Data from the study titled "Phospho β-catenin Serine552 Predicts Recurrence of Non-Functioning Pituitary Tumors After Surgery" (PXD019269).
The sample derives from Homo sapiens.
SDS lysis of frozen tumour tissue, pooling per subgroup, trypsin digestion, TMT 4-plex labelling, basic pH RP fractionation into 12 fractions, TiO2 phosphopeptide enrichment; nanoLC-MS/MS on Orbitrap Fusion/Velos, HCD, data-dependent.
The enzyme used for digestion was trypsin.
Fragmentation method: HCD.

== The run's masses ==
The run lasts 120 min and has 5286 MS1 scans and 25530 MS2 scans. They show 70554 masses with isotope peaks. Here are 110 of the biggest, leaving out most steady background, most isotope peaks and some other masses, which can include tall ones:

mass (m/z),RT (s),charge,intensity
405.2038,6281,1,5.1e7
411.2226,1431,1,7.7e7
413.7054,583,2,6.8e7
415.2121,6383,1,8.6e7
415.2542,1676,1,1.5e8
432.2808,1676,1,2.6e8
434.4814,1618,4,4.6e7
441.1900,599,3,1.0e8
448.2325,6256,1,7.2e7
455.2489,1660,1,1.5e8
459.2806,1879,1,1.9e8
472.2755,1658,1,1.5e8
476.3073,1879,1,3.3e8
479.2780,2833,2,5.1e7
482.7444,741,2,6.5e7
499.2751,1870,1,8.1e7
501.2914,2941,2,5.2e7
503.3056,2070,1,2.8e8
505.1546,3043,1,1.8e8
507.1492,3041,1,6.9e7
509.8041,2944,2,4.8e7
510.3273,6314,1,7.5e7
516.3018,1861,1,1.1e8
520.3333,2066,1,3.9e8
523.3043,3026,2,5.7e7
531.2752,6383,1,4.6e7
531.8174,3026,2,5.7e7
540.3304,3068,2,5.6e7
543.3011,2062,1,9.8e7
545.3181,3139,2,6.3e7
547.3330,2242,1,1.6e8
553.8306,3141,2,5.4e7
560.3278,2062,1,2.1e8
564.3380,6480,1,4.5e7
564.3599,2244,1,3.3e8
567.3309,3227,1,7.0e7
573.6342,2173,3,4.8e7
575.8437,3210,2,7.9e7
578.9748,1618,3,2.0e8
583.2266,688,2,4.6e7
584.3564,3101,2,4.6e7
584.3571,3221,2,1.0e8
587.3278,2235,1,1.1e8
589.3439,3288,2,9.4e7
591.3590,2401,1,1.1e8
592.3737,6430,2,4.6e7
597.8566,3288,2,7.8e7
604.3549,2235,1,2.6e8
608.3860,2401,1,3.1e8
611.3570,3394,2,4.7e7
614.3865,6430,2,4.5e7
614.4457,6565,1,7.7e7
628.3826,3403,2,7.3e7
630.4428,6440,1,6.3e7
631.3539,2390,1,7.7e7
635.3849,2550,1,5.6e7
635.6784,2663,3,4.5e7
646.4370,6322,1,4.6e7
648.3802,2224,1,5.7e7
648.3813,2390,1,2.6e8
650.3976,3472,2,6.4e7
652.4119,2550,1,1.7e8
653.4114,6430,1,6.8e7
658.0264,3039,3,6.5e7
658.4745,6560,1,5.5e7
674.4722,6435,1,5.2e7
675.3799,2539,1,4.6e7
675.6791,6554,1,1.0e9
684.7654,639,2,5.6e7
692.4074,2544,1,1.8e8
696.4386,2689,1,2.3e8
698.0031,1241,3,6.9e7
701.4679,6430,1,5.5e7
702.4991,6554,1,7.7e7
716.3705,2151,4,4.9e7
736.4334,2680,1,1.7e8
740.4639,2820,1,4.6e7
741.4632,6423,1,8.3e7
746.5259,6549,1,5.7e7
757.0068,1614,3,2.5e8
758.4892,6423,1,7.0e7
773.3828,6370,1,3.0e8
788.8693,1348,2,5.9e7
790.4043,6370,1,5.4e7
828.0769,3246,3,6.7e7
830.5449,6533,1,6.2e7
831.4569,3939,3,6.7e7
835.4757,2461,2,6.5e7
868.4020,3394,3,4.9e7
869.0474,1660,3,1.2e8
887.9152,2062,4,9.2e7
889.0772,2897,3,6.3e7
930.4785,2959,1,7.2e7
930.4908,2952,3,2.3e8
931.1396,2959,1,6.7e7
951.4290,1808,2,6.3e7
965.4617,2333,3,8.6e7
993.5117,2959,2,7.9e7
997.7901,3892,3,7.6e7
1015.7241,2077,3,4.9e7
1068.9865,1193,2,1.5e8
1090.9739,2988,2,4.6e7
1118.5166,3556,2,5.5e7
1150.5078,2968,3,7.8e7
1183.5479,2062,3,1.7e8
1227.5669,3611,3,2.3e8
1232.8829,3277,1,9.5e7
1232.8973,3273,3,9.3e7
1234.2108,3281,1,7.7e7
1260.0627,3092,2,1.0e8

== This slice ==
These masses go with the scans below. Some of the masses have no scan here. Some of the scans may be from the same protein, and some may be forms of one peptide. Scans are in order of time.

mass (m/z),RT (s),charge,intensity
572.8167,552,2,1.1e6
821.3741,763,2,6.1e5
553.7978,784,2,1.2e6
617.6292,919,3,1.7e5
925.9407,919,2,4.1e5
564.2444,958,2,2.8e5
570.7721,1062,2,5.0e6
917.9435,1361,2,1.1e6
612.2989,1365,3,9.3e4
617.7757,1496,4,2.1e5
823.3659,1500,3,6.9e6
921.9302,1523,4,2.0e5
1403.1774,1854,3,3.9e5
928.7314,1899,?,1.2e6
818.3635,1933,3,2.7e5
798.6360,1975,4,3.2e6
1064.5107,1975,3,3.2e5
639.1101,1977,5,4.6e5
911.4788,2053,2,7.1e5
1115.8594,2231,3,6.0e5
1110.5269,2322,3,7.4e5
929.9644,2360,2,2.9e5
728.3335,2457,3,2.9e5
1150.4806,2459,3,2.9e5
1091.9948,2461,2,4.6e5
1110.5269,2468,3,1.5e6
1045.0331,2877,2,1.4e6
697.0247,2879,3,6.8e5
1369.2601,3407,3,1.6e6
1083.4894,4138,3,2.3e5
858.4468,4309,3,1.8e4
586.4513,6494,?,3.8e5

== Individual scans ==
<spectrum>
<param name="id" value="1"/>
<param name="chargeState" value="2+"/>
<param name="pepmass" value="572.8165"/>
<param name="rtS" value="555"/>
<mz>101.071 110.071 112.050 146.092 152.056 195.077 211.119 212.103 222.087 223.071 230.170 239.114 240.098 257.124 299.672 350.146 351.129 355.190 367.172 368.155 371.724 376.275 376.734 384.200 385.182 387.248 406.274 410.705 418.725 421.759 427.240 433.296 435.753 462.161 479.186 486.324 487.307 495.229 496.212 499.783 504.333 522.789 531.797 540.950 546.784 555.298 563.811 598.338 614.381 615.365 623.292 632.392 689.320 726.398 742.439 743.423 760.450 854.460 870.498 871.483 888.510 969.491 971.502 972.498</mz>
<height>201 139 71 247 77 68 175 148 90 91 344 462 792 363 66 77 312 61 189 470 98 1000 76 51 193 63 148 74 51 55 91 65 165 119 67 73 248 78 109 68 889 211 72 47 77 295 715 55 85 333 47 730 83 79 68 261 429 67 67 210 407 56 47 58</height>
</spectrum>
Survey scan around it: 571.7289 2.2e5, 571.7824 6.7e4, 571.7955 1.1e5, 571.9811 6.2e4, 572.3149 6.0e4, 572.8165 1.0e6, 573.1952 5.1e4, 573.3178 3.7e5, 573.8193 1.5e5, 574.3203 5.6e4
Top candidate: QQQQQQK(+229.16)
Conf.: 99%
Matched peaks:
376.275: y1 +K(+229.16)
504.333: y2 +Q
632.392: y3 +Q
760.450: y4 +Q
888.510: y5 +Q
257.124: b2 +QQ
385.182: b3 +Q
486.324: y2-18
487.307: y2-17
614.381: y3-18
615.365: y3-17
742.439: y4-18
743.423: y4-17
871.483: y5-17
239.114: b2-18
240.098: b2-17
367.172: b3-18
368.155: b3-17
495.229: b4-18
496.212: b4-17
623.292: b5-18
101.071: a1
563.811: precursor-18^2
230.170: cleaved tag

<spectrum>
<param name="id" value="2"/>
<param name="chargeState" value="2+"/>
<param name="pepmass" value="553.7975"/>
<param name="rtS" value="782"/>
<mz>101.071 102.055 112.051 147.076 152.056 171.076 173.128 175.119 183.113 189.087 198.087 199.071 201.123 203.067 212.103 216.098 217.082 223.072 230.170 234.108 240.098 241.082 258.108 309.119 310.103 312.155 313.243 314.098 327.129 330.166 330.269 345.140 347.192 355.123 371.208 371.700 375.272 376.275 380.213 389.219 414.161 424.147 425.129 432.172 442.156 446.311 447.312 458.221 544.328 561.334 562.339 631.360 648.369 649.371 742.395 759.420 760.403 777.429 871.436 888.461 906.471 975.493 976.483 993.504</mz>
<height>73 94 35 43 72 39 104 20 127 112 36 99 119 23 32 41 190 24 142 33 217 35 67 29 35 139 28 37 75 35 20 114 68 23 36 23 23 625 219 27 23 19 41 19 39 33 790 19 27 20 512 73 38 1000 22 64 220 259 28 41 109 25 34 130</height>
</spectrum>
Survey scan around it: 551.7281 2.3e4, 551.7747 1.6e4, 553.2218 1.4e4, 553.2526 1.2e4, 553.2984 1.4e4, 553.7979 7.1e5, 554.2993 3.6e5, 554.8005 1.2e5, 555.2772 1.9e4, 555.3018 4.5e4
Top candidate: ISEQSDAK(+229.16)
Conf.: 99%
Matched peaks:
376.275: y1 +K(+229.16)
447.312: y2 +A
562.339: y3 +D
649.371: y4 +S
777.429: y5 +Q
389.219: y5^2
906.471: y6 +E
993.504: y7 +S
201.123: b2 +IS
330.166: b3 +E
458.221: b4 +Q
544.328: y3-18
631.360: y4-18
759.420: y5-18
760.403: y5-17
380.213: y5-18^2
888.461: y6-18
975.493: y7-18
976.483: y7-17
183.113: b2-18
312.155: b3-18
173.128: a2
189.087: internal SE-28
198.087: internal QS-18
199.071: internal SE-18
203.067: internal SD
216.098: internal QS
217.082: internal SE
240.098: internal EQ-18
258.108: internal EQ
327.129: internal SEQ-18
345.140: internal SEQ
432.172: internal SEQS
101.071: Q immonium
102.055: E immonium
230.170: cleaved tag

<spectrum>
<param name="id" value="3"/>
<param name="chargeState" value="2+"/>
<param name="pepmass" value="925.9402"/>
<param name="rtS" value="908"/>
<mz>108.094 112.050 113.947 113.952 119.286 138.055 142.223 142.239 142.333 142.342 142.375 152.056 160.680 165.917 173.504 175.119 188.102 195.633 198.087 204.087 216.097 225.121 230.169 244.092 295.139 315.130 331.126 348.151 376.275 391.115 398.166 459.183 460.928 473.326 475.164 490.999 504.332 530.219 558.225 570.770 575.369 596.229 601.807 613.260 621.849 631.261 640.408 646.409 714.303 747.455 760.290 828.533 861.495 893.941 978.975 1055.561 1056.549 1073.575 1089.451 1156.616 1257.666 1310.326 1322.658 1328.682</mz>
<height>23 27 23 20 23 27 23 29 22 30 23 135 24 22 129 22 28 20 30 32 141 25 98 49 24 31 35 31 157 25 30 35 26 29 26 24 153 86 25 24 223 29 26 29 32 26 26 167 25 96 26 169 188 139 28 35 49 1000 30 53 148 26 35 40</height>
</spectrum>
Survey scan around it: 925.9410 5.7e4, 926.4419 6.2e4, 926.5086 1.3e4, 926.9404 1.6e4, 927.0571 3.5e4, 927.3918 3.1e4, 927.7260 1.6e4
Top candidate: NTDQATM(+15.99)PDNTAAQK(+229.16)
Conf.: 99%
Matched peaks:
376.275: y1 +K(+229.16)
504.332: y2 +Q
575.369: y3 +A
646.409: y4 +A
747.455: y5 +T
861.495: y6 +N
1073.575: y8 +PD
216.097: b2 +NT
331.126: b3 +D
459.183: b4 +Q
530.219: b5 +A
631.261: b6 +T
1055.561: y8-18
1056.549: y8-17
1156.616: y9-64
601.807: y9-18^2
1257.666: y10-64
198.087: b2-18
613.260: b6-18
714.303: b7-64
760.290: b7-18
188.102: a2
893.941: precursor-64^2
244.092: internal DQ
315.130: internal DQA
230.169: cleaved tag

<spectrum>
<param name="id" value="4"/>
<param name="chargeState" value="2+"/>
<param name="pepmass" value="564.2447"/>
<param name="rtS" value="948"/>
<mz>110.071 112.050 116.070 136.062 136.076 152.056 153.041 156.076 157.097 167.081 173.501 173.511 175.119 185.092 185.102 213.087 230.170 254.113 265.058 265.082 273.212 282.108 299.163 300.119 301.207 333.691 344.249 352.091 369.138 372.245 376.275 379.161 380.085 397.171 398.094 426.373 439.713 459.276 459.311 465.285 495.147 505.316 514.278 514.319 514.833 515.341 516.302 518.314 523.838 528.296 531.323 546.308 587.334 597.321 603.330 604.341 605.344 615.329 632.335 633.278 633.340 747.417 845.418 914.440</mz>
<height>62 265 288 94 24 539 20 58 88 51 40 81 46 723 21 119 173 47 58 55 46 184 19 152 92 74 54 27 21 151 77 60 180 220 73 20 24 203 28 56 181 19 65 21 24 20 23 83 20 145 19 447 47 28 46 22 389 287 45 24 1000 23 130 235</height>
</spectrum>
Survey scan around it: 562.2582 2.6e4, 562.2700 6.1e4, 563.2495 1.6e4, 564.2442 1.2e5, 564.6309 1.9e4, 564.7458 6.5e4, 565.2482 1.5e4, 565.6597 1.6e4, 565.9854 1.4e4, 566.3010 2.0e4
Top candidate: (+229.16)-AASSSPDS(+79.97)P
Conf.: 99%
Matched peaks:
116.070: y1 +P
398.094: y3 +DS(+79.97)
495.147: y4 +P
301.207: b1 +(+229.16)-A
372.245: b2 +A
459.276: b3 +S
546.308: b4 +S
633.340: b5 +S
845.418: b7 +PD
185.092: y2-98
265.058: y2-18
300.119: y3-98
380.085: y3-18
397.171: y4-98
528.296: b4-18
615.329: b5-18
914.440: b8-98
273.212: a1
344.249: a2
518.314: a4
605.344: a5
213.087: internal PD
230.170: cleaved tag

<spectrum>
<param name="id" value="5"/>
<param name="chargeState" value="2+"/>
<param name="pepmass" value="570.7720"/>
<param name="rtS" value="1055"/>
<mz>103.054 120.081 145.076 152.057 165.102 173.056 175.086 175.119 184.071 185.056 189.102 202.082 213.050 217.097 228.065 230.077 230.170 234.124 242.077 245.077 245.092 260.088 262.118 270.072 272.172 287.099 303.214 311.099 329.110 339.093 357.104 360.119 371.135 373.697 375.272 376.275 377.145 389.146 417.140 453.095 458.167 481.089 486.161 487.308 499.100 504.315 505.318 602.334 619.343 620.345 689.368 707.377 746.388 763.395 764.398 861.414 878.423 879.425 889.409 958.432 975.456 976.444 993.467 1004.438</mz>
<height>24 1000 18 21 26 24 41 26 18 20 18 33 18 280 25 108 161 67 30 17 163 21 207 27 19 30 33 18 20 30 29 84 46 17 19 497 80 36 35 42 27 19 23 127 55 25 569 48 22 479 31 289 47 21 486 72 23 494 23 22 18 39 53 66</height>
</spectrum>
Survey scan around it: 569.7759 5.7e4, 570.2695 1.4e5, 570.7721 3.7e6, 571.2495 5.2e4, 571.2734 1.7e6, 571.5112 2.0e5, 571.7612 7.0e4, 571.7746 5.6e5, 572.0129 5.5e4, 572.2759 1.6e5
Top candidate: FNDGSDEK(+229.16)
Conf.: 99%
Matched peaks:
376.275: y1 +K(+229.16)
505.318: y2 +E
620.345: y3 +D
707.377: y4 +S
764.398: y5 +G
879.425: y6 +D
993.467: y7 +N
262.118: b2 +FN
377.145: b3 +D
487.308: y2-18
602.334: y3-18
689.368: y4-18
746.388: y5-18
373.697: y5-18^2
861.414: y6-18
975.456: y7-18
976.444: y7-17
245.092: b2-17
360.119: b3-17
417.140: b4-17
234.124: a2
173.056: internal DG
202.082: internal ND-28
230.077: internal ND
242.077: internal DGS-18
245.077: internal DE
260.088: internal DGS
287.099: internal NDG
120.081: F immonium
230.170: cleaved tag

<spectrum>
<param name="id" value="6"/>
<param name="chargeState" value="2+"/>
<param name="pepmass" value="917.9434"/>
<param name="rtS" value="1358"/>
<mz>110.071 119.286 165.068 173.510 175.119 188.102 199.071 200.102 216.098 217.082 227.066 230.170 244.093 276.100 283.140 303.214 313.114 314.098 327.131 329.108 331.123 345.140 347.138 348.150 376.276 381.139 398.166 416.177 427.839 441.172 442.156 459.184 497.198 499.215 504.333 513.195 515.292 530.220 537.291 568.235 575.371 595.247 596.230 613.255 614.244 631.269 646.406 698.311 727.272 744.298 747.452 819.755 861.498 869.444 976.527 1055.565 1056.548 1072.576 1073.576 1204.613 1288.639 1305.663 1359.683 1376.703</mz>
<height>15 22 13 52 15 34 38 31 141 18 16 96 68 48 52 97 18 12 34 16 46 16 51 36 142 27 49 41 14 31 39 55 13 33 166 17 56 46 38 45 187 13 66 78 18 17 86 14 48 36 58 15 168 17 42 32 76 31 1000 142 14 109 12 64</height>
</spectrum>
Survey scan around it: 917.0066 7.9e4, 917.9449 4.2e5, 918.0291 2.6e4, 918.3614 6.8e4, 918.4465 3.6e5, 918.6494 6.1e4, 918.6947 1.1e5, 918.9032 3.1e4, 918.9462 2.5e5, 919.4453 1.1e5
Relative to scan 3, this peptide measures about 15.99 Da lighter. Shared peaks include scan 3's b6, y1, y2, y3, y4, y5, y6 and y8.
Top candidate: NTDQATMPDNTAAQK(+229.16)
Conf.: 99%
Matched peaks:
376.276: y1 +K(+229.16)
504.333: y2 +Q
575.371: y3 +A
646.406: y4 +A
747.452: y5 +T
861.498: y6 +N
976.527: y7 +D
1073.576: y8 +P
537.291: y8^2
1204.613: y9 +M
1305.663: y10 +T
1376.703: y11 +A
216.098: b2 +NT
331.123: b3 +D
459.184: b4 +Q
530.220: b5 +A
631.269: b6 +T
1055.565: y8-18
1056.548: y8-17
1288.639: y10-17
1359.683: y11-17
199.071: b2-17
313.114: b3-18
314.098: b3-17
441.172: b4-18
442.156: b4-17
513.195: b5-17
613.255: b6-18
614.244: b6-17
744.298: b7-18
188.102: a2
200.102: internal QA
217.082: internal TD
244.093: internal DQ
327.131: internal PDN
345.140: internal TDQ
416.177: internal TDQA
499.215: internal PDNTA
230.170: cleaved tag

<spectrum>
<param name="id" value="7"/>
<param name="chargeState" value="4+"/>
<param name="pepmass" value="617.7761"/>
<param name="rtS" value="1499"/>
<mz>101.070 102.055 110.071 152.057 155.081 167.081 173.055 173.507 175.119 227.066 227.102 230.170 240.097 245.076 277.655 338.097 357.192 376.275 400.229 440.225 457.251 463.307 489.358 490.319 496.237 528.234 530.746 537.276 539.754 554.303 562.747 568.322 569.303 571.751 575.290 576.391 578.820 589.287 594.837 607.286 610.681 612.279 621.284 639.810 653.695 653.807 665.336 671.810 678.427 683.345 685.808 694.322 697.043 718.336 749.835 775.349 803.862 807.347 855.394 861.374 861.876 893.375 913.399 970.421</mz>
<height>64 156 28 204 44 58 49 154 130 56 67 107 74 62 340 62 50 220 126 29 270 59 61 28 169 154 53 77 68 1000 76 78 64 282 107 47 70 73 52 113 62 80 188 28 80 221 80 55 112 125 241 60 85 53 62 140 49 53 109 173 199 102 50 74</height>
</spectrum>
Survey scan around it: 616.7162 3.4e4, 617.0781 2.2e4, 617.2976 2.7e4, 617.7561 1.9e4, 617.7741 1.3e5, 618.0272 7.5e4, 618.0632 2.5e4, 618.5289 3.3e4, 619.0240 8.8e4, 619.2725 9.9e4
Top candidate: (+229.16)-M(+15.99)REDYDSVEQDGDEPGPQR
Conf.: 99%
Matched peaks:
175.119: y1 +R
400.229: y3 +PQ
457.251: y4 +G
554.303: y5 +P
277.655: y5^2
683.345: y6 +E
855.394: y8 +GD
970.421: y9 +D
528.234: b6^2
571.751: b7^2 +S
621.284: b8^2 +V
685.808: b9^2 +E
749.835: b10^2 +Q
807.347: b11^2 +D
893.375: b13^2 +GD
440.225: y4-17
537.276: y5-17
665.336: y6-18
562.747: b7-18^2
612.279: b8-18^2
155.081: internal PG
173.055: internal DG
227.066: internal ED-18
227.102: internal EP
245.076: internal ED
101.070: Q immonium
102.055: E immonium
230.170: cleaved tag

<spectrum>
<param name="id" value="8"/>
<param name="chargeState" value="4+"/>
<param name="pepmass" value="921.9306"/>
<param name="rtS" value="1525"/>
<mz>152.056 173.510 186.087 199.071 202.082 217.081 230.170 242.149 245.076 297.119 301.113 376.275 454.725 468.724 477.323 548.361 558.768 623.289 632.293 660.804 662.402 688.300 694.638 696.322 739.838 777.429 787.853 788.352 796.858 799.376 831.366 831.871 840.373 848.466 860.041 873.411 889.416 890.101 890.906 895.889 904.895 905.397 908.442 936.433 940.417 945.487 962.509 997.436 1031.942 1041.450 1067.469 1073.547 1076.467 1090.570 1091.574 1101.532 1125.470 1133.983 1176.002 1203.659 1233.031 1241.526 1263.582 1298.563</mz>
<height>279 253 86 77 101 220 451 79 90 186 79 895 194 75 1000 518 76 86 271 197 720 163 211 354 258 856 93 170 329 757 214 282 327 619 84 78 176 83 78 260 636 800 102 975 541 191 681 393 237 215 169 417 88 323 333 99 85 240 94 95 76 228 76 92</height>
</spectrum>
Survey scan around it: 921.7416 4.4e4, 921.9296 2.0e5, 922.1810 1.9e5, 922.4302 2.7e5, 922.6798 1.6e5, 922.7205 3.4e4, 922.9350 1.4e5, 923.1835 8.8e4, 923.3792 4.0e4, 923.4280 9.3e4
Top candidate: (+229.16)-HETSDHPTEGASNSEANSADTNIQNADNATK(+229.16)
Conf.: 99%
Matched peaks:
376.275: y1 +K(+229.16)
477.323: y2 +T
548.361: y3 +A
662.402: y4 +N
777.429: y5 +D
848.466: y6 +A
962.509: y7 +N
1090.570: y8 +Q
1203.659: y9 +I
799.376: b5
936.433: b6 +H
468.724: b6^2
1263.582: b9 +PTE
632.293: b9^2
660.804: b10^2 +G
696.322: b11^2 +A
739.838: b12^2 +S
796.858: b13^2 +N
840.373: b14^2 +S
904.895: b15^2 +E
940.417: b16^2 +A
997.436: b17^2 +N
1076.467: b19^2 +SA
1133.983: b20^2 +D
1241.526: b22^2 +TN
945.487: y7-17
1073.547: y8-17
558.768: b8-18^2
623.289: b9-18^2
787.853: b13-18^2
788.352: b13-17^2
831.366: b14-18^2
895.889: b15-18^2
1031.942: b18-18^2
1067.469: b19-18^2
1125.470: b20-17^2
1176.002: b21-17^2
908.442: a6
186.087: internal AN
199.071: internal SE-18
202.082: internal SN
217.081: internal SE
242.149: internal IQ
301.113: internal NAD
230.170: cleaved tag
831.871: b14-18^2 13C
905.397: b15^2 13C
1091.574: y8 13C

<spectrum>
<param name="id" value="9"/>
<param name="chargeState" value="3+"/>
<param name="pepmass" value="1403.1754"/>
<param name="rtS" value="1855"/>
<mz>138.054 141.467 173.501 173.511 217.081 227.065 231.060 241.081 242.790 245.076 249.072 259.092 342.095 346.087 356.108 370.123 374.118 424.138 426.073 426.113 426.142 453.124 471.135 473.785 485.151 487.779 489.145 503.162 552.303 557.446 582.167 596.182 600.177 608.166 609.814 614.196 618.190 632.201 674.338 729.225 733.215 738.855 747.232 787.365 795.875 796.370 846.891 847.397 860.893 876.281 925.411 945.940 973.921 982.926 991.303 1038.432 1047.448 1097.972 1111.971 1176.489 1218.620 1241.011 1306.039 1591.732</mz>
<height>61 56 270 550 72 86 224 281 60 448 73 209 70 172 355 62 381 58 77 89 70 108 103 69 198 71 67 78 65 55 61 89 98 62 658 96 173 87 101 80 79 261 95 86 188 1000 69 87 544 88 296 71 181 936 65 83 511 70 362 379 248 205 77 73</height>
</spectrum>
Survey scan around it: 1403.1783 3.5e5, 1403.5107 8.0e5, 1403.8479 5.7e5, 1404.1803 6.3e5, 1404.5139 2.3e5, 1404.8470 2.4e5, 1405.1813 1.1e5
Top candidate: (+229.16)-K(+229.16)EEEEDEEDEEDEEEEEDEEDEDEEEDDDD
Conf.: 99%
Matched peaks:
249.072: y2 +DD
608.166: y5 +EDD
487.779: b4^2
552.303: b5^2 +E
1218.620: b6 +D
609.814: b6^2
674.338: b7^2 +E
738.855: b8^2 +E
1591.732: b9 +D
796.370: b9^2
860.893: b10^2 +E
925.411: b11^2 +E
982.926: b12^2 +D
1047.448: b13^2 +E
1111.971: b14^2 +E
1176.489: b15^2 +E
1241.011: b16^2 +E
231.060: y2-18
346.087: y3-18
787.365: b9-18^2
973.921: b12-18^2
1038.432: b13-18^2
217.081: internal ED-28
227.065: internal ED-18
241.081: internal EE-18
245.076: internal ED
259.092: internal EE
356.108: internal EED-18
374.118: internal EED
489.145: internal DEED
503.162: internal EEED

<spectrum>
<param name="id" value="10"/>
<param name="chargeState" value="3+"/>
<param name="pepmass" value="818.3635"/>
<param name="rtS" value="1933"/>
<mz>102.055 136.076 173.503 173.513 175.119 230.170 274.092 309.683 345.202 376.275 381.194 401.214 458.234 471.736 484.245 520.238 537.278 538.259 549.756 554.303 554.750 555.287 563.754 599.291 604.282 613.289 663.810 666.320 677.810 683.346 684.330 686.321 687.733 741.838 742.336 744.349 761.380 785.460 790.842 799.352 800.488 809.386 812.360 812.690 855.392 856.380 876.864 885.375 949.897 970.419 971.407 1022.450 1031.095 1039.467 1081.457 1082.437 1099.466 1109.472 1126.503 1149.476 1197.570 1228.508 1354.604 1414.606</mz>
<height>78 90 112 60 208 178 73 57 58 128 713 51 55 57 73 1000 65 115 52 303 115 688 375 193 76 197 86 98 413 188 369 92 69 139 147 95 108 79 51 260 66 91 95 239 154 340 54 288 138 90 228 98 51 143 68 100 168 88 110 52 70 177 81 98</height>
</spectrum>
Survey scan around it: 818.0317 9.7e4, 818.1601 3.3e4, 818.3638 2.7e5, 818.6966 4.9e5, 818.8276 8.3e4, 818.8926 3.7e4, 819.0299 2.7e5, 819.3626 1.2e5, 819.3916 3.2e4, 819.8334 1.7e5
Top candidate: (+229.16)-MREDYDSVEQDGDEPGPQ(+0.98)R
Conf.: 98%
Matched peaks:
175.119: y1 +R
401.214: y3 +PQ(+0.98)
458.234: y4 +G
555.287: y5 +P
684.330: y6 +E
799.352: y7 +D
856.380: y8 +G
971.407: y9 +D
1099.466: y10 +Q
1228.508: y11 +E
1414.606: y13 +SV
761.380: b4
381.194: b4^2
1039.467: b6 +YD
520.238: b6^2
1126.503: b7 +S
563.754: b7^2
613.289: b8^2 +V
1354.604: b9 +E
677.810: b9^2
741.838: b10^2 +Q
885.375: b13^2 +DGD
949.897: b14^2 +E
538.259: y5-17
666.320: y6-18
1081.457: y10-18
1082.437: y10-17
744.349: b4-17
1022.450: b6-17
1109.472: b7-17
554.750: b7-18^2
604.282: b8-18^2
790.842: b11-17^2
876.864: b13-17^2
812.360: precursor-18^3
812.690: precursor-17^3
102.055: E immonium
136.076: Y immonium
230.170: cleaved tag
742.336: b10^2 13C

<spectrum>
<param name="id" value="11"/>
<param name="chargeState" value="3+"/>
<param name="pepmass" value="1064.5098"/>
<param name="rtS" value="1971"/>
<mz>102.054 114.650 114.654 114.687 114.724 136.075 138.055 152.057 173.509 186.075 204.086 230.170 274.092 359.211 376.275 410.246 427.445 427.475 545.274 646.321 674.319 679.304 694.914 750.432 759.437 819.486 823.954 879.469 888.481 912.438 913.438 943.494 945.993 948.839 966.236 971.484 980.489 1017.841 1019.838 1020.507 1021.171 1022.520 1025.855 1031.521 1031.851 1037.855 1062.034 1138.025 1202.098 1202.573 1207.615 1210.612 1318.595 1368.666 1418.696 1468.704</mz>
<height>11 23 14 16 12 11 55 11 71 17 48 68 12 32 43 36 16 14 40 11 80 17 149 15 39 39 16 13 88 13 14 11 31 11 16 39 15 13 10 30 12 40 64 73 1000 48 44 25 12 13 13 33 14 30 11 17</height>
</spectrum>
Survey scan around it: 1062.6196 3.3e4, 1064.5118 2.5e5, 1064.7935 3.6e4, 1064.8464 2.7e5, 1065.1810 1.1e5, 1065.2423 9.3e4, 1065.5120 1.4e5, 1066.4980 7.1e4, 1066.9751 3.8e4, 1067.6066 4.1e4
Top candidate: (+229.16)-EGEEPTVYS(+79.97)DEEEPK(+229.16)DESARK(+229.16)
Conf.: 99%
Matched peaks:
376.275: y1 +K(+229.16)
819.486: y5
410.246: y5^2
694.914: y8^2 +PK(+229.16)D
759.437: y9^2 +E
823.954: y10^2 +E
888.481: y11^2 +E
945.993: y12^2 +D
359.211: b1 +(+229.16)-E
545.274: b3 +GE
674.319: b4 +E
971.484: b7 +PTV
750.432: y9-18^2
879.469: y11-18^2
1062.034: y14-98^2
1210.612: y17-98^2
1318.595: b10-98
1138.025: b16-98^2
646.321: a4
943.494: a7
1031.851: precursor-98^3
102.054: E immonium
136.075: Y immonium
230.170: cleaved tag

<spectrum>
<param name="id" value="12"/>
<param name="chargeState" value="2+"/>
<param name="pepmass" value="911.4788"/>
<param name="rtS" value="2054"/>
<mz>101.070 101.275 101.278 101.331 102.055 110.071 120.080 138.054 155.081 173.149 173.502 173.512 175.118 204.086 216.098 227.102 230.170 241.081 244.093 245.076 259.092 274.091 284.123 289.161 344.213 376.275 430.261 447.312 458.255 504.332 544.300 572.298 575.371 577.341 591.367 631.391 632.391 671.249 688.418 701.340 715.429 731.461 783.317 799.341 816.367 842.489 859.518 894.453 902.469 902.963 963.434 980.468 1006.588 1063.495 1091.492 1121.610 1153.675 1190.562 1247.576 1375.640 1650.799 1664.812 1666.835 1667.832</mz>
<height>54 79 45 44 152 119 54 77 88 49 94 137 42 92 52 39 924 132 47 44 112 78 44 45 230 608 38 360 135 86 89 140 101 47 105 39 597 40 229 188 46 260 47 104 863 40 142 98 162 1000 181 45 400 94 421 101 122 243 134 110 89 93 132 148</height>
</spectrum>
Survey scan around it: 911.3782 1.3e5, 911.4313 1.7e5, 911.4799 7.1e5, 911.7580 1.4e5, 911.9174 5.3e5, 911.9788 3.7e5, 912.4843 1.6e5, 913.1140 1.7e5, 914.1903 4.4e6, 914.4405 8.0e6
Top candidate: (+229.16)-NNNEDFQVGQAK(+229.16)
Conf.: 99%
Matched peaks:
376.275: y1 +K(+229.16)
447.312: y2 +A
575.371: y3 +Q
632.391: y4 +G
731.461: y5 +V
859.518: y6 +Q
430.261: y6^2
1006.588: y7 +F
1121.610: y8 +D
344.213: b1 +(+229.16)-N
458.255: b2 +N
572.298: b3 +N
701.340: b4 +E
816.367: b5 +D
963.434: b6 +F
1091.492: b7 +Q
1190.562: b8 +V
1247.576: b9 +G
1375.640: b10 +Q
842.489: y6-17
799.341: b5-17
544.300: a3
1063.495: a7
902.469: precursor-18^2
902.963: precursor-17^2
216.098: internal NE-28
244.093: internal NE
245.076: internal ED
101.070: Q immonium
102.055: E immonium
120.080: F immonium
230.170: cleaved tag

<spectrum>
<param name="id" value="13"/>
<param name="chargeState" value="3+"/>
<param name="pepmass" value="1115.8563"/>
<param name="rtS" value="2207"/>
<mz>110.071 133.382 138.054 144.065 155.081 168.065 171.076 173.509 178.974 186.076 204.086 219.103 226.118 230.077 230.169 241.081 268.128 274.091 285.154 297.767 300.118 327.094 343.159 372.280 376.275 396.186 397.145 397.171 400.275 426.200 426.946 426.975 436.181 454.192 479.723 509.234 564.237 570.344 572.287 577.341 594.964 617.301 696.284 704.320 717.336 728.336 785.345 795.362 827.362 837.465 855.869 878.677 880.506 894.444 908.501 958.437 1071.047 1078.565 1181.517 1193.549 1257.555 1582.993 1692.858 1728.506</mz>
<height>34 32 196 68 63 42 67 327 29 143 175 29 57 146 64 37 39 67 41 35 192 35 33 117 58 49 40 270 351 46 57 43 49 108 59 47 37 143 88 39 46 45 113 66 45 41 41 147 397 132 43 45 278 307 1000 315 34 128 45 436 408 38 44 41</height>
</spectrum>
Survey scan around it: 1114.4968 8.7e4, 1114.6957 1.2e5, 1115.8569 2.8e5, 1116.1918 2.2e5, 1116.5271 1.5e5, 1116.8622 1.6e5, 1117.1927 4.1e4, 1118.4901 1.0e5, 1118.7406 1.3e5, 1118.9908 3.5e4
Top candidate: (+229.16)-GLP(+15.99)GP(+15.99)PGAP(+15.99)GPQGFQGPP(+15.99)GEP(+15.99)GEP(+15.99)GASGPM(+15.99)GPR
Conf.: 20%
Close rivals: (+229.16)-GLP(+15.99)GPP(+15.99)GAP(+15.99)GPQGFQGP(+15.99)PGEP(+15.99)GEP(+15.99)GASGPM(+15.99)GPR, 20%; something else, 60%
Positional isomers that this scan does not fully resolve.
Matched peaks (first sequence):
717.336: y7
958.437: y10 +P(+15.99)GA
479.723: y10^2
1257.555: y13 +P(+15.99)GE
827.362: y17^2
855.869: y18^2 +G
400.275: b2 +(+229.16)-GL
570.344: b4 +P(+15.99)G
837.465: b7 +P(+15.99)PG
908.501: b8 +A
1078.565: b10 +P(+15.99)G
1692.858: b16
894.444: y10-64
564.237: y12-17^2
1193.549: y13-64
795.362: y17-64^2
372.280: a2
880.506: a8
155.081: internal PG
171.076: internal P(+15.99)G
226.118: internal PQ
268.128: internal GP(+15.99)P
300.118: internal P(+15.99)GE
396.186: internal P(+15.99)GPQ
397.171: internal PP(+15.99)GE
509.234: internal P(+15.99)GP(+15.99)PGA
230.169: cleaved tag

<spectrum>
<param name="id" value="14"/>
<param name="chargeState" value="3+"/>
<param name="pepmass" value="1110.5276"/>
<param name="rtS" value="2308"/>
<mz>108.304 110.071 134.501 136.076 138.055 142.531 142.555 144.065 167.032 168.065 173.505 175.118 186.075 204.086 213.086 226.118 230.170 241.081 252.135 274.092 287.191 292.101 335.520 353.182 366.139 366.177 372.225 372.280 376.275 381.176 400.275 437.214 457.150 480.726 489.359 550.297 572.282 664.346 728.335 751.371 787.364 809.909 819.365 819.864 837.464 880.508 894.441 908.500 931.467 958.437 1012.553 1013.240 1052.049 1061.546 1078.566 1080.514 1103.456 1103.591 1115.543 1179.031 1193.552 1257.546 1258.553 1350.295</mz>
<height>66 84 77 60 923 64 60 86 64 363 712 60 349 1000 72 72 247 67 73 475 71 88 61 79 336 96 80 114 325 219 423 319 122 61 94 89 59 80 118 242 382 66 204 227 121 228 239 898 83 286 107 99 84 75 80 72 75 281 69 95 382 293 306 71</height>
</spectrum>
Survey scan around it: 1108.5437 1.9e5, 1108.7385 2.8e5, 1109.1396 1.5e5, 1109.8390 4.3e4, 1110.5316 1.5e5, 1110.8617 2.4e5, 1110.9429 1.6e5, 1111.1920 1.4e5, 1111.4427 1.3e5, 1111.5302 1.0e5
Top candidate: (+229.16)-GLP(+15.99)GPP(+15.99)GAP(+15.99)GPQGFQGPPGEP(+15.99)GEP(+15.99)GASGPM(+15.99)GPR
Conf.: 35%
Close rivals: something else, 65%
Matched peaks:
175.118: y1 +R
958.437: y10
1257.546: y13 +P(+15.99)GE
819.365: y17^2
287.191: b1 +(+229.16)-G
400.275: b2 +L
837.464: b7
908.500: b8 +A
1078.566: b10 +P(+15.99)G
894.441: y10-64
1193.552: y13-64
787.364: y17-64^2
372.280: a2
880.508: a8
230.170: cleaved tag
819.864: y17^2 13C
1258.553: y13 13C

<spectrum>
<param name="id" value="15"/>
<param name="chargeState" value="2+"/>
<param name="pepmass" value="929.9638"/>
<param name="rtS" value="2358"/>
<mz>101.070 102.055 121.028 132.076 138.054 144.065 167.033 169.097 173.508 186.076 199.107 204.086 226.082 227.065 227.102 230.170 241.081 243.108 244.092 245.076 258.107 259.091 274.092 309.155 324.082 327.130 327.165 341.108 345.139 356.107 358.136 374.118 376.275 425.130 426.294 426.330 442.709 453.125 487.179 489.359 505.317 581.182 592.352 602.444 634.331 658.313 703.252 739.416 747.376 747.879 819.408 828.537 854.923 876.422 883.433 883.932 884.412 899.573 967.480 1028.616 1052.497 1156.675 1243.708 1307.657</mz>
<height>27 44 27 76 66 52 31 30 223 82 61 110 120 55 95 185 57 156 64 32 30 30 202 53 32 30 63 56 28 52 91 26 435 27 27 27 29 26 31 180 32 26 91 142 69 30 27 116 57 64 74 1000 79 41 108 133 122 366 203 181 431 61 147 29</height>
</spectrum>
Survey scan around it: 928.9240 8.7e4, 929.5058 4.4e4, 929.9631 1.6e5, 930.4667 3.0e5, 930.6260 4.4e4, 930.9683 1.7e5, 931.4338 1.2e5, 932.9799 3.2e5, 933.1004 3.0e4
Top candidate: NQDEESQEAPELLK(+229.16)
Conf.: 99%
Matched peaks:
376.275: y1 +K(+229.16)
489.359: y2 +L
602.444: y3 +L
828.537: y5 +PE
899.573: y6 +A
1028.616: y7 +E
1156.675: y8 +Q
1243.708: y9 +S
243.108: b2 +NQ
358.136: b3 +D
487.179: b4 +E
703.252: b6 +ES
226.082: b2-17
341.108: b3-17
169.097: internal AP
199.107: internal PE-28
227.065: internal DE-18
227.102: internal PE
241.081: internal EE-18
244.092: internal QD
245.076: internal DE
258.107: internal QE
259.091: internal EE
327.130: internal ESQ-18
345.139: internal ESQ
356.107: internal DEE-18
374.118: internal DEE
101.070: Q immonium
102.055: E immonium
230.170: cleaved tag

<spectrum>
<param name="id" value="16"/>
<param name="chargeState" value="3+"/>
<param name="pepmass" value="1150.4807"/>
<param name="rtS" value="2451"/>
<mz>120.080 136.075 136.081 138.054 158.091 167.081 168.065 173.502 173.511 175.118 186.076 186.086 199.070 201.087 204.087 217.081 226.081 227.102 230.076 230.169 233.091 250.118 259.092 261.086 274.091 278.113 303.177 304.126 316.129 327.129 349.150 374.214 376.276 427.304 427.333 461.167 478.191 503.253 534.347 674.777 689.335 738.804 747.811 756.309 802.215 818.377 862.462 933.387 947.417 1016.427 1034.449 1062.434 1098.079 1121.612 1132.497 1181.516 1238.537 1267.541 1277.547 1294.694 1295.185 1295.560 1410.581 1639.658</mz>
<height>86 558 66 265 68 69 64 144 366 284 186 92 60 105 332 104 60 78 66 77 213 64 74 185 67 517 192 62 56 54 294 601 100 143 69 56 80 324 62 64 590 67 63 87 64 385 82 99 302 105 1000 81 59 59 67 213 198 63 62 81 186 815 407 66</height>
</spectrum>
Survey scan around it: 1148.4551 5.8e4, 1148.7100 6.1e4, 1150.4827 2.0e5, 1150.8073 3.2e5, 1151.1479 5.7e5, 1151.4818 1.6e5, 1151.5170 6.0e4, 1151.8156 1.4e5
Top candidate: YNAESTERESQDTVAENDDGGFSEEWEAQR
Conf.: 99%
Matched peaks:
175.118: y1 +R
303.177: y2 +Q
374.214: y3 +A
503.253: y4 +E
689.335: y5 +W
818.377: y6 +E
947.417: y7 +E
1034.449: y8 +S
1181.516: y9 +F
1238.537: y10 +G
1639.658: y14
278.113: b2 +YN
349.150: b3 +A
478.191: b4 +E
1410.581: b12
756.309: b13^2 +T
158.091: y1-17
261.086: b2-17
461.167: b4-17
1062.434: b9-18
1277.547: b11-18
250.118: a2
186.086: internal NA
199.070: internal ES-18
201.087: internal AE
217.081: internal ES
230.076: internal ND
259.092: internal EE
316.129: internal EW
120.080: F immonium
136.075: Y immonium

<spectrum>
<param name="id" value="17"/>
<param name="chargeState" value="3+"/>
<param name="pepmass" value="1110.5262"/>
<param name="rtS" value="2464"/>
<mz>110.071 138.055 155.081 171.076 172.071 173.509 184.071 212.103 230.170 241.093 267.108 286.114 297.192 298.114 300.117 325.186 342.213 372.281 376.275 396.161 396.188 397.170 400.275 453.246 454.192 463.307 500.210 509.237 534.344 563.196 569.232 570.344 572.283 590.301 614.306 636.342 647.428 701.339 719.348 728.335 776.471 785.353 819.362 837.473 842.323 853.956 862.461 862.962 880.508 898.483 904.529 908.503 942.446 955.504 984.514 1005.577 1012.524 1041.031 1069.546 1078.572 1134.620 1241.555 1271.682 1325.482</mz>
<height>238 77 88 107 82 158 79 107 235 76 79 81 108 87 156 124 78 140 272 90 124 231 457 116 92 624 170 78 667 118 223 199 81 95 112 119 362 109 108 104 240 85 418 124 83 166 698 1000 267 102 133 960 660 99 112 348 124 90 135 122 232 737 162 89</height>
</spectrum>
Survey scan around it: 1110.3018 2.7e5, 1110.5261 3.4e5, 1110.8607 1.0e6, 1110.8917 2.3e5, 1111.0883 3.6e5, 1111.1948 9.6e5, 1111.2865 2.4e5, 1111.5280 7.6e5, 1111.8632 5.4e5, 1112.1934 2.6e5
Top candidate: (+229.16)-GLP(+15.99)GPP(+15.99)GAP(+15.99)GPQGFQGPP(+15.99)GEP(+15.99)GEP(+15.99)GASGPMGPR
Conf.: 35%
Close rivals: something else, 65%
Matched peaks:
614.306: y6
701.339: y7 +S
942.446: y10 +P(+15.99)GA
1241.555: y13 +P(+15.99)GE
819.362: y17^2
400.275: b2 +(+229.16)-GL
570.344: b4 +P(+15.99)G
837.473: b7 +PP(+15.99)G
908.503: b8 +A
1078.572: b10 +P(+15.99)G
372.281: a2
880.508: a8
300.117: internal P(+15.99)GE
396.188: internal P(+15.99)GPQ
397.170: internal PP(+15.99)GE
509.237: internal P(+15.99)GPP(+15.99)GA
230.170: cleaved tag

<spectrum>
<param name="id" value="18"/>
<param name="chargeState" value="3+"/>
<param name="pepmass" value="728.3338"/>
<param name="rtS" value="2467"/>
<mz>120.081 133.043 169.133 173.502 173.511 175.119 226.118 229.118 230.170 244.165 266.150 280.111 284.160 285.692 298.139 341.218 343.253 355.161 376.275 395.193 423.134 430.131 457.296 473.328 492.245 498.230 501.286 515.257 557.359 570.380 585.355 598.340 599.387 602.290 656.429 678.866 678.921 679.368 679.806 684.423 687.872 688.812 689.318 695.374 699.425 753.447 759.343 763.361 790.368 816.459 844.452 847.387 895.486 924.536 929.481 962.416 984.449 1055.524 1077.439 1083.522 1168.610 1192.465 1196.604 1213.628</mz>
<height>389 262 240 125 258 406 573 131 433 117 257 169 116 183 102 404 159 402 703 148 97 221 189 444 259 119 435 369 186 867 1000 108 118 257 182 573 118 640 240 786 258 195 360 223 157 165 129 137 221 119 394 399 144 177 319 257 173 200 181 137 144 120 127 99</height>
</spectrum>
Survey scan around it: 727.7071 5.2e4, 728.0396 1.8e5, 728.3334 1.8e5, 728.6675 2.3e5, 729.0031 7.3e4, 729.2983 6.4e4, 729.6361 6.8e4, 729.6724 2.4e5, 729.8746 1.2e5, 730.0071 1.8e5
Top candidate: (+229.16)-LNQVC(+57.02)FDDDGTSSPQDR
Conf.: 99%
Matched peaks:
175.119: y1 +R
515.257: y4 +PQD
602.290: y5 +S
689.318: y6 +S
790.368: y7 +T
847.387: y8 +G
962.416: y9 +D
1077.439: y10 +D
1192.465: y11 +D
343.253: b1 +(+229.16)-L
457.296: b2 +N
585.355: b3 +Q
684.423: b4 +V
844.452: b5 +C(+57.02)
498.230: y4-17
557.359: a3
656.429: a4
816.459: a5
423.134: internal C(+57.02)FD
120.081: F immonium
133.043: C(cam) immonium
230.170: cleaved tag

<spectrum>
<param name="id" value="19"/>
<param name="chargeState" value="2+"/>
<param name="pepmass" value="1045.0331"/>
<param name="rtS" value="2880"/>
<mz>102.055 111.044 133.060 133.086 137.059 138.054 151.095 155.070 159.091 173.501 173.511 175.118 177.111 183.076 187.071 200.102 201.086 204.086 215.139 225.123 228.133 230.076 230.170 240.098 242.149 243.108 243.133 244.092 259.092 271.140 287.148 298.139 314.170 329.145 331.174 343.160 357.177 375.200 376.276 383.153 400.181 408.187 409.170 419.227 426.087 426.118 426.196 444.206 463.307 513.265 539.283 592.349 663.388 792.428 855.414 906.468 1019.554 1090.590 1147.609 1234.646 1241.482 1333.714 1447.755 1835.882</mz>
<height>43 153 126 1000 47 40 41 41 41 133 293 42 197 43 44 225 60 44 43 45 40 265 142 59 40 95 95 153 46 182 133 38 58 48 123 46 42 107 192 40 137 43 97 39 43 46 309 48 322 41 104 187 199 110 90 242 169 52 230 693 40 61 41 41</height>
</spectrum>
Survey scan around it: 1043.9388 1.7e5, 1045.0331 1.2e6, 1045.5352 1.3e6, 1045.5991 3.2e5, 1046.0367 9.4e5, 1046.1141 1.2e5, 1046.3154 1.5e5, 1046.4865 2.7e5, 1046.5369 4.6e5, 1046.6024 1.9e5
Top candidate: AQAELENVSGALNEAESK(+229.16)
Conf.: 99%
Matched peaks:
376.276: y1 +K(+229.16)
463.307: y2 +S
592.349: y3 +E
663.388: y4 +A
792.428: y5 +E
906.468: y6 +N
1019.554: y7 +L
1090.590: y8 +A
1147.609: y9 +G
1234.646: y10 +S
1333.714: y11 +V
1447.755: y12 +N
200.102: b2 +AQ
271.140: b3 +A
400.181: b4 +E
513.265: b5 +L
855.414: b8 +ENV
183.076: b2-17
383.153: b4-17
201.086: internal AE
215.139: internal EL-28
225.123: internal EL-18
228.133: internal LN
242.149: internal GAL
243.133: internal EL
244.092: internal EN
314.170: internal AEL
329.145: internal QAE
343.160: internal ENV
357.177: internal LEN
102.055: E immonium
230.170: cleaved tag

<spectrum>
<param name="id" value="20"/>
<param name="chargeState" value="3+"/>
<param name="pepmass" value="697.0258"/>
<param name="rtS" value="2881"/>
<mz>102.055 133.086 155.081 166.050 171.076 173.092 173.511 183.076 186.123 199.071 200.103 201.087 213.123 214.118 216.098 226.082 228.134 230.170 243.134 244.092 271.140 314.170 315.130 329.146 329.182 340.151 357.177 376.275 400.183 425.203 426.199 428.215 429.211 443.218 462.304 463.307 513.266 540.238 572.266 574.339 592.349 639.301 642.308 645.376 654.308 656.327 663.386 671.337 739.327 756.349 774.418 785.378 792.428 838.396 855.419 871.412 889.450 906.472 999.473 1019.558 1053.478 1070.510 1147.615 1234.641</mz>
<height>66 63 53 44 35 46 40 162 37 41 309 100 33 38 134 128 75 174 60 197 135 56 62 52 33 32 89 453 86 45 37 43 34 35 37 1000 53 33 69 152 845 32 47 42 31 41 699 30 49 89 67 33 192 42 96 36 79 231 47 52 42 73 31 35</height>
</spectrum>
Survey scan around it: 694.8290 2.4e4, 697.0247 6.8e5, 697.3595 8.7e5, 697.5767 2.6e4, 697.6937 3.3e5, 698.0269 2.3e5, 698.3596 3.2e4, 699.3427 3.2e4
The same neutral mass as scan 19, in a different charge state and at about the same time. Shared peaks include that scan's y2, y3, y4, y5, y6, y7, y9 and y10.
Top candidate: AQAELENVSGALNEAESK(+229.16)
Conf.: 99%
Matched peaks:
376.275: y1 +K(+229.16)
463.307: y2 +S
592.349: y3 +E
663.386: y4 +A
792.428: y5 +E
906.472: y6 +N
1019.558: y7 +L
1147.615: y9 +GA
1234.641: y10 +S
200.103: b2 +AQ
271.140: b3 +A
400.183: b4 +E
513.266: b5 +L
642.308: b6 +E
756.349: b7 +N
855.419: b8 +V
999.473: b10 +SG
1070.510: b11 +A
574.339: y3-18
645.376: y4-18
774.418: y5-18
889.450: y6-17
183.076: b2-17
739.327: b7-17
838.396: b8-17
1053.478: b11-17
173.092: internal AE-28
186.123: internal NV-28
201.087: internal AE
214.118: internal NV
216.098: internal SGA
226.082: internal EN-18
228.134: internal LN
243.134: internal EL
244.092: internal EN
314.170: internal AEL
315.130: internal NEA
329.146: internal QAE
329.182: internal SGAL
357.177: internal LEN
428.215: internal ALNE
102.055: E immonium
230.170: cleaved tag

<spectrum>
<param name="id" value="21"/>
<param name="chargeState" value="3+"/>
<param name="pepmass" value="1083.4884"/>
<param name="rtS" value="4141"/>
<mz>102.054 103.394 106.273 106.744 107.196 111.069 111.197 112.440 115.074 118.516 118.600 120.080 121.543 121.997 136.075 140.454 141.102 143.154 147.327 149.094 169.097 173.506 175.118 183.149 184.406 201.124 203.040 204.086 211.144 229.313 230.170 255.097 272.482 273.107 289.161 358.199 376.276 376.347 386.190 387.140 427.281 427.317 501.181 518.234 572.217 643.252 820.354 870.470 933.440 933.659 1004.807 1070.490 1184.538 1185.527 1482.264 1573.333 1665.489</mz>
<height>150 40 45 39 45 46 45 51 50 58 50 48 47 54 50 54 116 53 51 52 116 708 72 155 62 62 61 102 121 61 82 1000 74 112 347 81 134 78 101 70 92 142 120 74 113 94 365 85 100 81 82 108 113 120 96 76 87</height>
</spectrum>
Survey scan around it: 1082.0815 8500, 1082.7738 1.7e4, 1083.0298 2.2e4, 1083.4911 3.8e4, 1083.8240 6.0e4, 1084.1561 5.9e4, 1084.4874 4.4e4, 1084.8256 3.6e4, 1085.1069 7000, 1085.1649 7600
Top candidate: (+42.01)-TELPAPLSYFQNAQMSEDNHLSNTNDNR
Conf.: 90%
Matched peaks:
175.118: y1 +R
289.161: y2 +N
518.234: y4 +ND
820.354: y7 +SNT
933.440: y8 +L
1070.490: y9 +H
1184.538: y10 +N
273.107: b2 +(+42.01)-TE
386.190: b3 +L
255.097: b2-18
358.199: a3
102.054: E immonium
120.080: F immonium
136.075: Y immonium

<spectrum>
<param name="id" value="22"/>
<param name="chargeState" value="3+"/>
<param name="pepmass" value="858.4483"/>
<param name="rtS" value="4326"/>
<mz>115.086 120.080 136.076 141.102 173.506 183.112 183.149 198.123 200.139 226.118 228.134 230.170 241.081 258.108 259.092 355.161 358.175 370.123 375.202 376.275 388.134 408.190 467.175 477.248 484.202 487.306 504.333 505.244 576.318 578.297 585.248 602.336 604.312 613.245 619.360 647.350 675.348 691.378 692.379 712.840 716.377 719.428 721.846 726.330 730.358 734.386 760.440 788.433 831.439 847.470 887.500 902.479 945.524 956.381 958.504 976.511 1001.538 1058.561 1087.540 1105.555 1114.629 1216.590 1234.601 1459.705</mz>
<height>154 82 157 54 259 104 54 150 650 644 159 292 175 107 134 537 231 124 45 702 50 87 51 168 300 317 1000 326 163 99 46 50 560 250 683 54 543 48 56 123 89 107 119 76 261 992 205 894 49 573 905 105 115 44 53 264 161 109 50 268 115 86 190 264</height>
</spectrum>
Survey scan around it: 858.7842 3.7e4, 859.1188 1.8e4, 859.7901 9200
Top candidate: NIPPYFVALVPQEEELDDQK(+229.16)
Conf.: 99%
Matched peaks:
376.275: y1 +K(+229.16)
504.333: y2 +Q
619.360: y3 +D
734.386: y4 +D
847.470: y5 +L
976.511: y6 +E
1105.555: y7 +E
1234.601: y8 +E
1459.705: y10 +PQ
730.358: y10^2
228.134: b2 +NI
831.439: b7
902.479: b8 +A
1114.629: b10 +LV
487.306: y2-17
602.336: y3-17
716.377: y4-18
958.504: y6-18
1087.540: y7-18
1216.590: y8-18
721.846: y10-17^2
200.139: a2
198.123: internal PQ-28
226.118: internal PQ
241.081: internal EE-18
258.108: internal QE
259.092: internal EE
355.161: internal PQE
358.175: internal PPY
370.123: internal EEE-18
388.134: internal EEE
408.190: internal PYF
484.202: internal PQEE
505.244: internal PPYF
578.297: internal PYFVA
604.312: internal PPYFV
613.245: internal PQEEE
675.348: internal PPYFVA
691.378: internal PYFVAL
726.330: internal PQEEEL
120.080: F immonium
136.076: Y immonium
230.170: cleaved tag

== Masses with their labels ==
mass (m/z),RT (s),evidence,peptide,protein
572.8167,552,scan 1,QQQQQQK(+229.16),ABCF1 (or a close relative)
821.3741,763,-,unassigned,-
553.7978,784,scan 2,ISEQSDAK(+229.16),ATP5F1A
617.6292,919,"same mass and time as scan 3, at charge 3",NTDQATM(+15.99)PDNTAAQK(+229.16),MYH14
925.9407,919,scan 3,NTDQATM(+15.99)PDNTAAQK(+229.16),MYH14
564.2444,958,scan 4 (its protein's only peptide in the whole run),(+229.16)-AASSSPDS(+79.97)P,FAM133B (rests on one peptide)
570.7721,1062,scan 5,FNDGSDEK(+229.16),ATP5F1A
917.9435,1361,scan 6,NTDQATMPDNTAAQK(+229.16),MYH14
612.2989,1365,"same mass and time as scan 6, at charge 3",NTDQATMPDNTAAQK(+229.16),MYH14
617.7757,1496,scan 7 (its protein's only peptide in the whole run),(+229.16)-M(+15.99)REDYDSVEQDGDEPGPQR,RBM8A (rests on one peptide)
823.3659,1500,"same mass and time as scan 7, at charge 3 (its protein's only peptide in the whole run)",(+229.16)-M(+15.99)REDYDSVEQDGDEPGPQR,RBM8A (rests on one peptide)
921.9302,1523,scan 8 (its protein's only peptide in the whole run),(+229.16)-HETSDHPTEGASNSEANSADTNIQNADNATK(+229.16),DGKG (rests on one peptide)
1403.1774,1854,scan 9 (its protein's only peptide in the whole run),(+229.16)-K(+229.16)EEEEDEEDEEDEEEEEDEEDEDEEEDDDD,HMGB1 (rests on one peptide)
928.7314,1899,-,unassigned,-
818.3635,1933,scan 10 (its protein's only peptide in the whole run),(+229.16)-MREDYDSVEQDGDEPGPQ(+0.98)R,RBM8A (rests on one peptide)
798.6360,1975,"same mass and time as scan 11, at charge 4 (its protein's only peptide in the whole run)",(+229.16)-EGEEPTVYS(+79.97)DEEEPK(+229.16)DESARK(+229.16),PGRMC1 (rests on one peptide)
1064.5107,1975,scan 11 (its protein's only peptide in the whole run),(+229.16)-EGEEPTVYS(+79.97)DEEEPK(+229.16)DESARK(+229.16),PGRMC1 (rests on one peptide)
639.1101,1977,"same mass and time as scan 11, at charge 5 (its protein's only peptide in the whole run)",(+229.16)-EGEEPTVYS(+79.97)DEEEPK(+229.16)DESARK(+229.16),PGRMC1 (rests on one peptide)
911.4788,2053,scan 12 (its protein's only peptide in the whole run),(+229.16)-NNNEDFQVGQAK(+229.16),TKT (rests on one peptide)
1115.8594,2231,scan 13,(+229.16)-GLP(+15.99)GP(+15.99)PGAP(+15.99)GPQGFQGPP(+15.99)GEP(+15.99)GEP(+15.99)GASGPM(+15.99)GPR (only a guess),"COL1A1, if the peptide is right"
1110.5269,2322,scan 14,(+229.16)-GLP(+15.99)GPP(+15.99)GAP(+15.99)GPQGFQGPPGEP(+15.99)GEP(+15.99)GASGPM(+15.99)GPR (only a guess),"COL1A1, if the peptide is right"
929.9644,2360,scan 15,NQDEESQEAPELLK(+229.16),ABCF1
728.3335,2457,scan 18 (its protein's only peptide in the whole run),(+229.16)-LNQVC(+57.02)FDDDGTSSPQDR,NUP93 (rests on one peptide)
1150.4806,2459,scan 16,YNAESTERESQDTVAENDDGGFSEEWEAQR,PSEN1 (or a close relative)
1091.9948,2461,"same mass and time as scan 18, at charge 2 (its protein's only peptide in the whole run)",(+229.16)-LNQVC(+57.02)FDDDGTSSPQDR,NUP93 (rests on one peptide)
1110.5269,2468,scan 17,(+229.16)-GLP(+15.99)GPP(+15.99)GAP(+15.99)GPQGFQGPP(+15.99)GEP(+15.99)GEP(+15.99)GASGPMGPR (only a guess),"COL1A1, if the peptide is right"
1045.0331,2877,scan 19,AQAELENVSGALNEAESK(+229.16),MYH14
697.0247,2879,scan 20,AQAELENVSGALNEAESK(+229.16),MYH14
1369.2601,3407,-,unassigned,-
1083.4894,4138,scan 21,(+42.01)-TELPAPLSYFQNAQMSEDNHLSNTNDNR,PSEN1 (or a close relative)
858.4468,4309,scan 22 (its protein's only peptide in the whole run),NIPPYFVALVPQEEELDDQK(+229.16),XRCC6 (rests on one peptide)
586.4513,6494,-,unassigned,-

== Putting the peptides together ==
- Scans 1 and 15: 2 peptides of ATP-binding cassette sub-family F member 1 (ABCF1, Q8NE71). These scans cover residues 68-74 and 590-603 of its 845 residues. 1 of the peptides could also come from a close relative.
- Scans 2 and 5: 2 peptides of ATP synthase F(1) complex subunit alpha, mitochondrial (ATP5F1A, P25705). These scans cover residues 232-239 and 532-539 of its 553 residues.
- Scans 3, 6, 19 and 20: 2 peptides of Myosin-14 (MYH14, Q7Z406). These scans cover residues 385-399 and 1302-1319 of its 1995 residues.
- Scans 16 and 21: 2 peptides of Isoform 2 of Presenilin-1 (PSEN1, P49768-2). These scans cover residues 2-29 and 311-340 of its 463 residues. Each could also come from a close relative.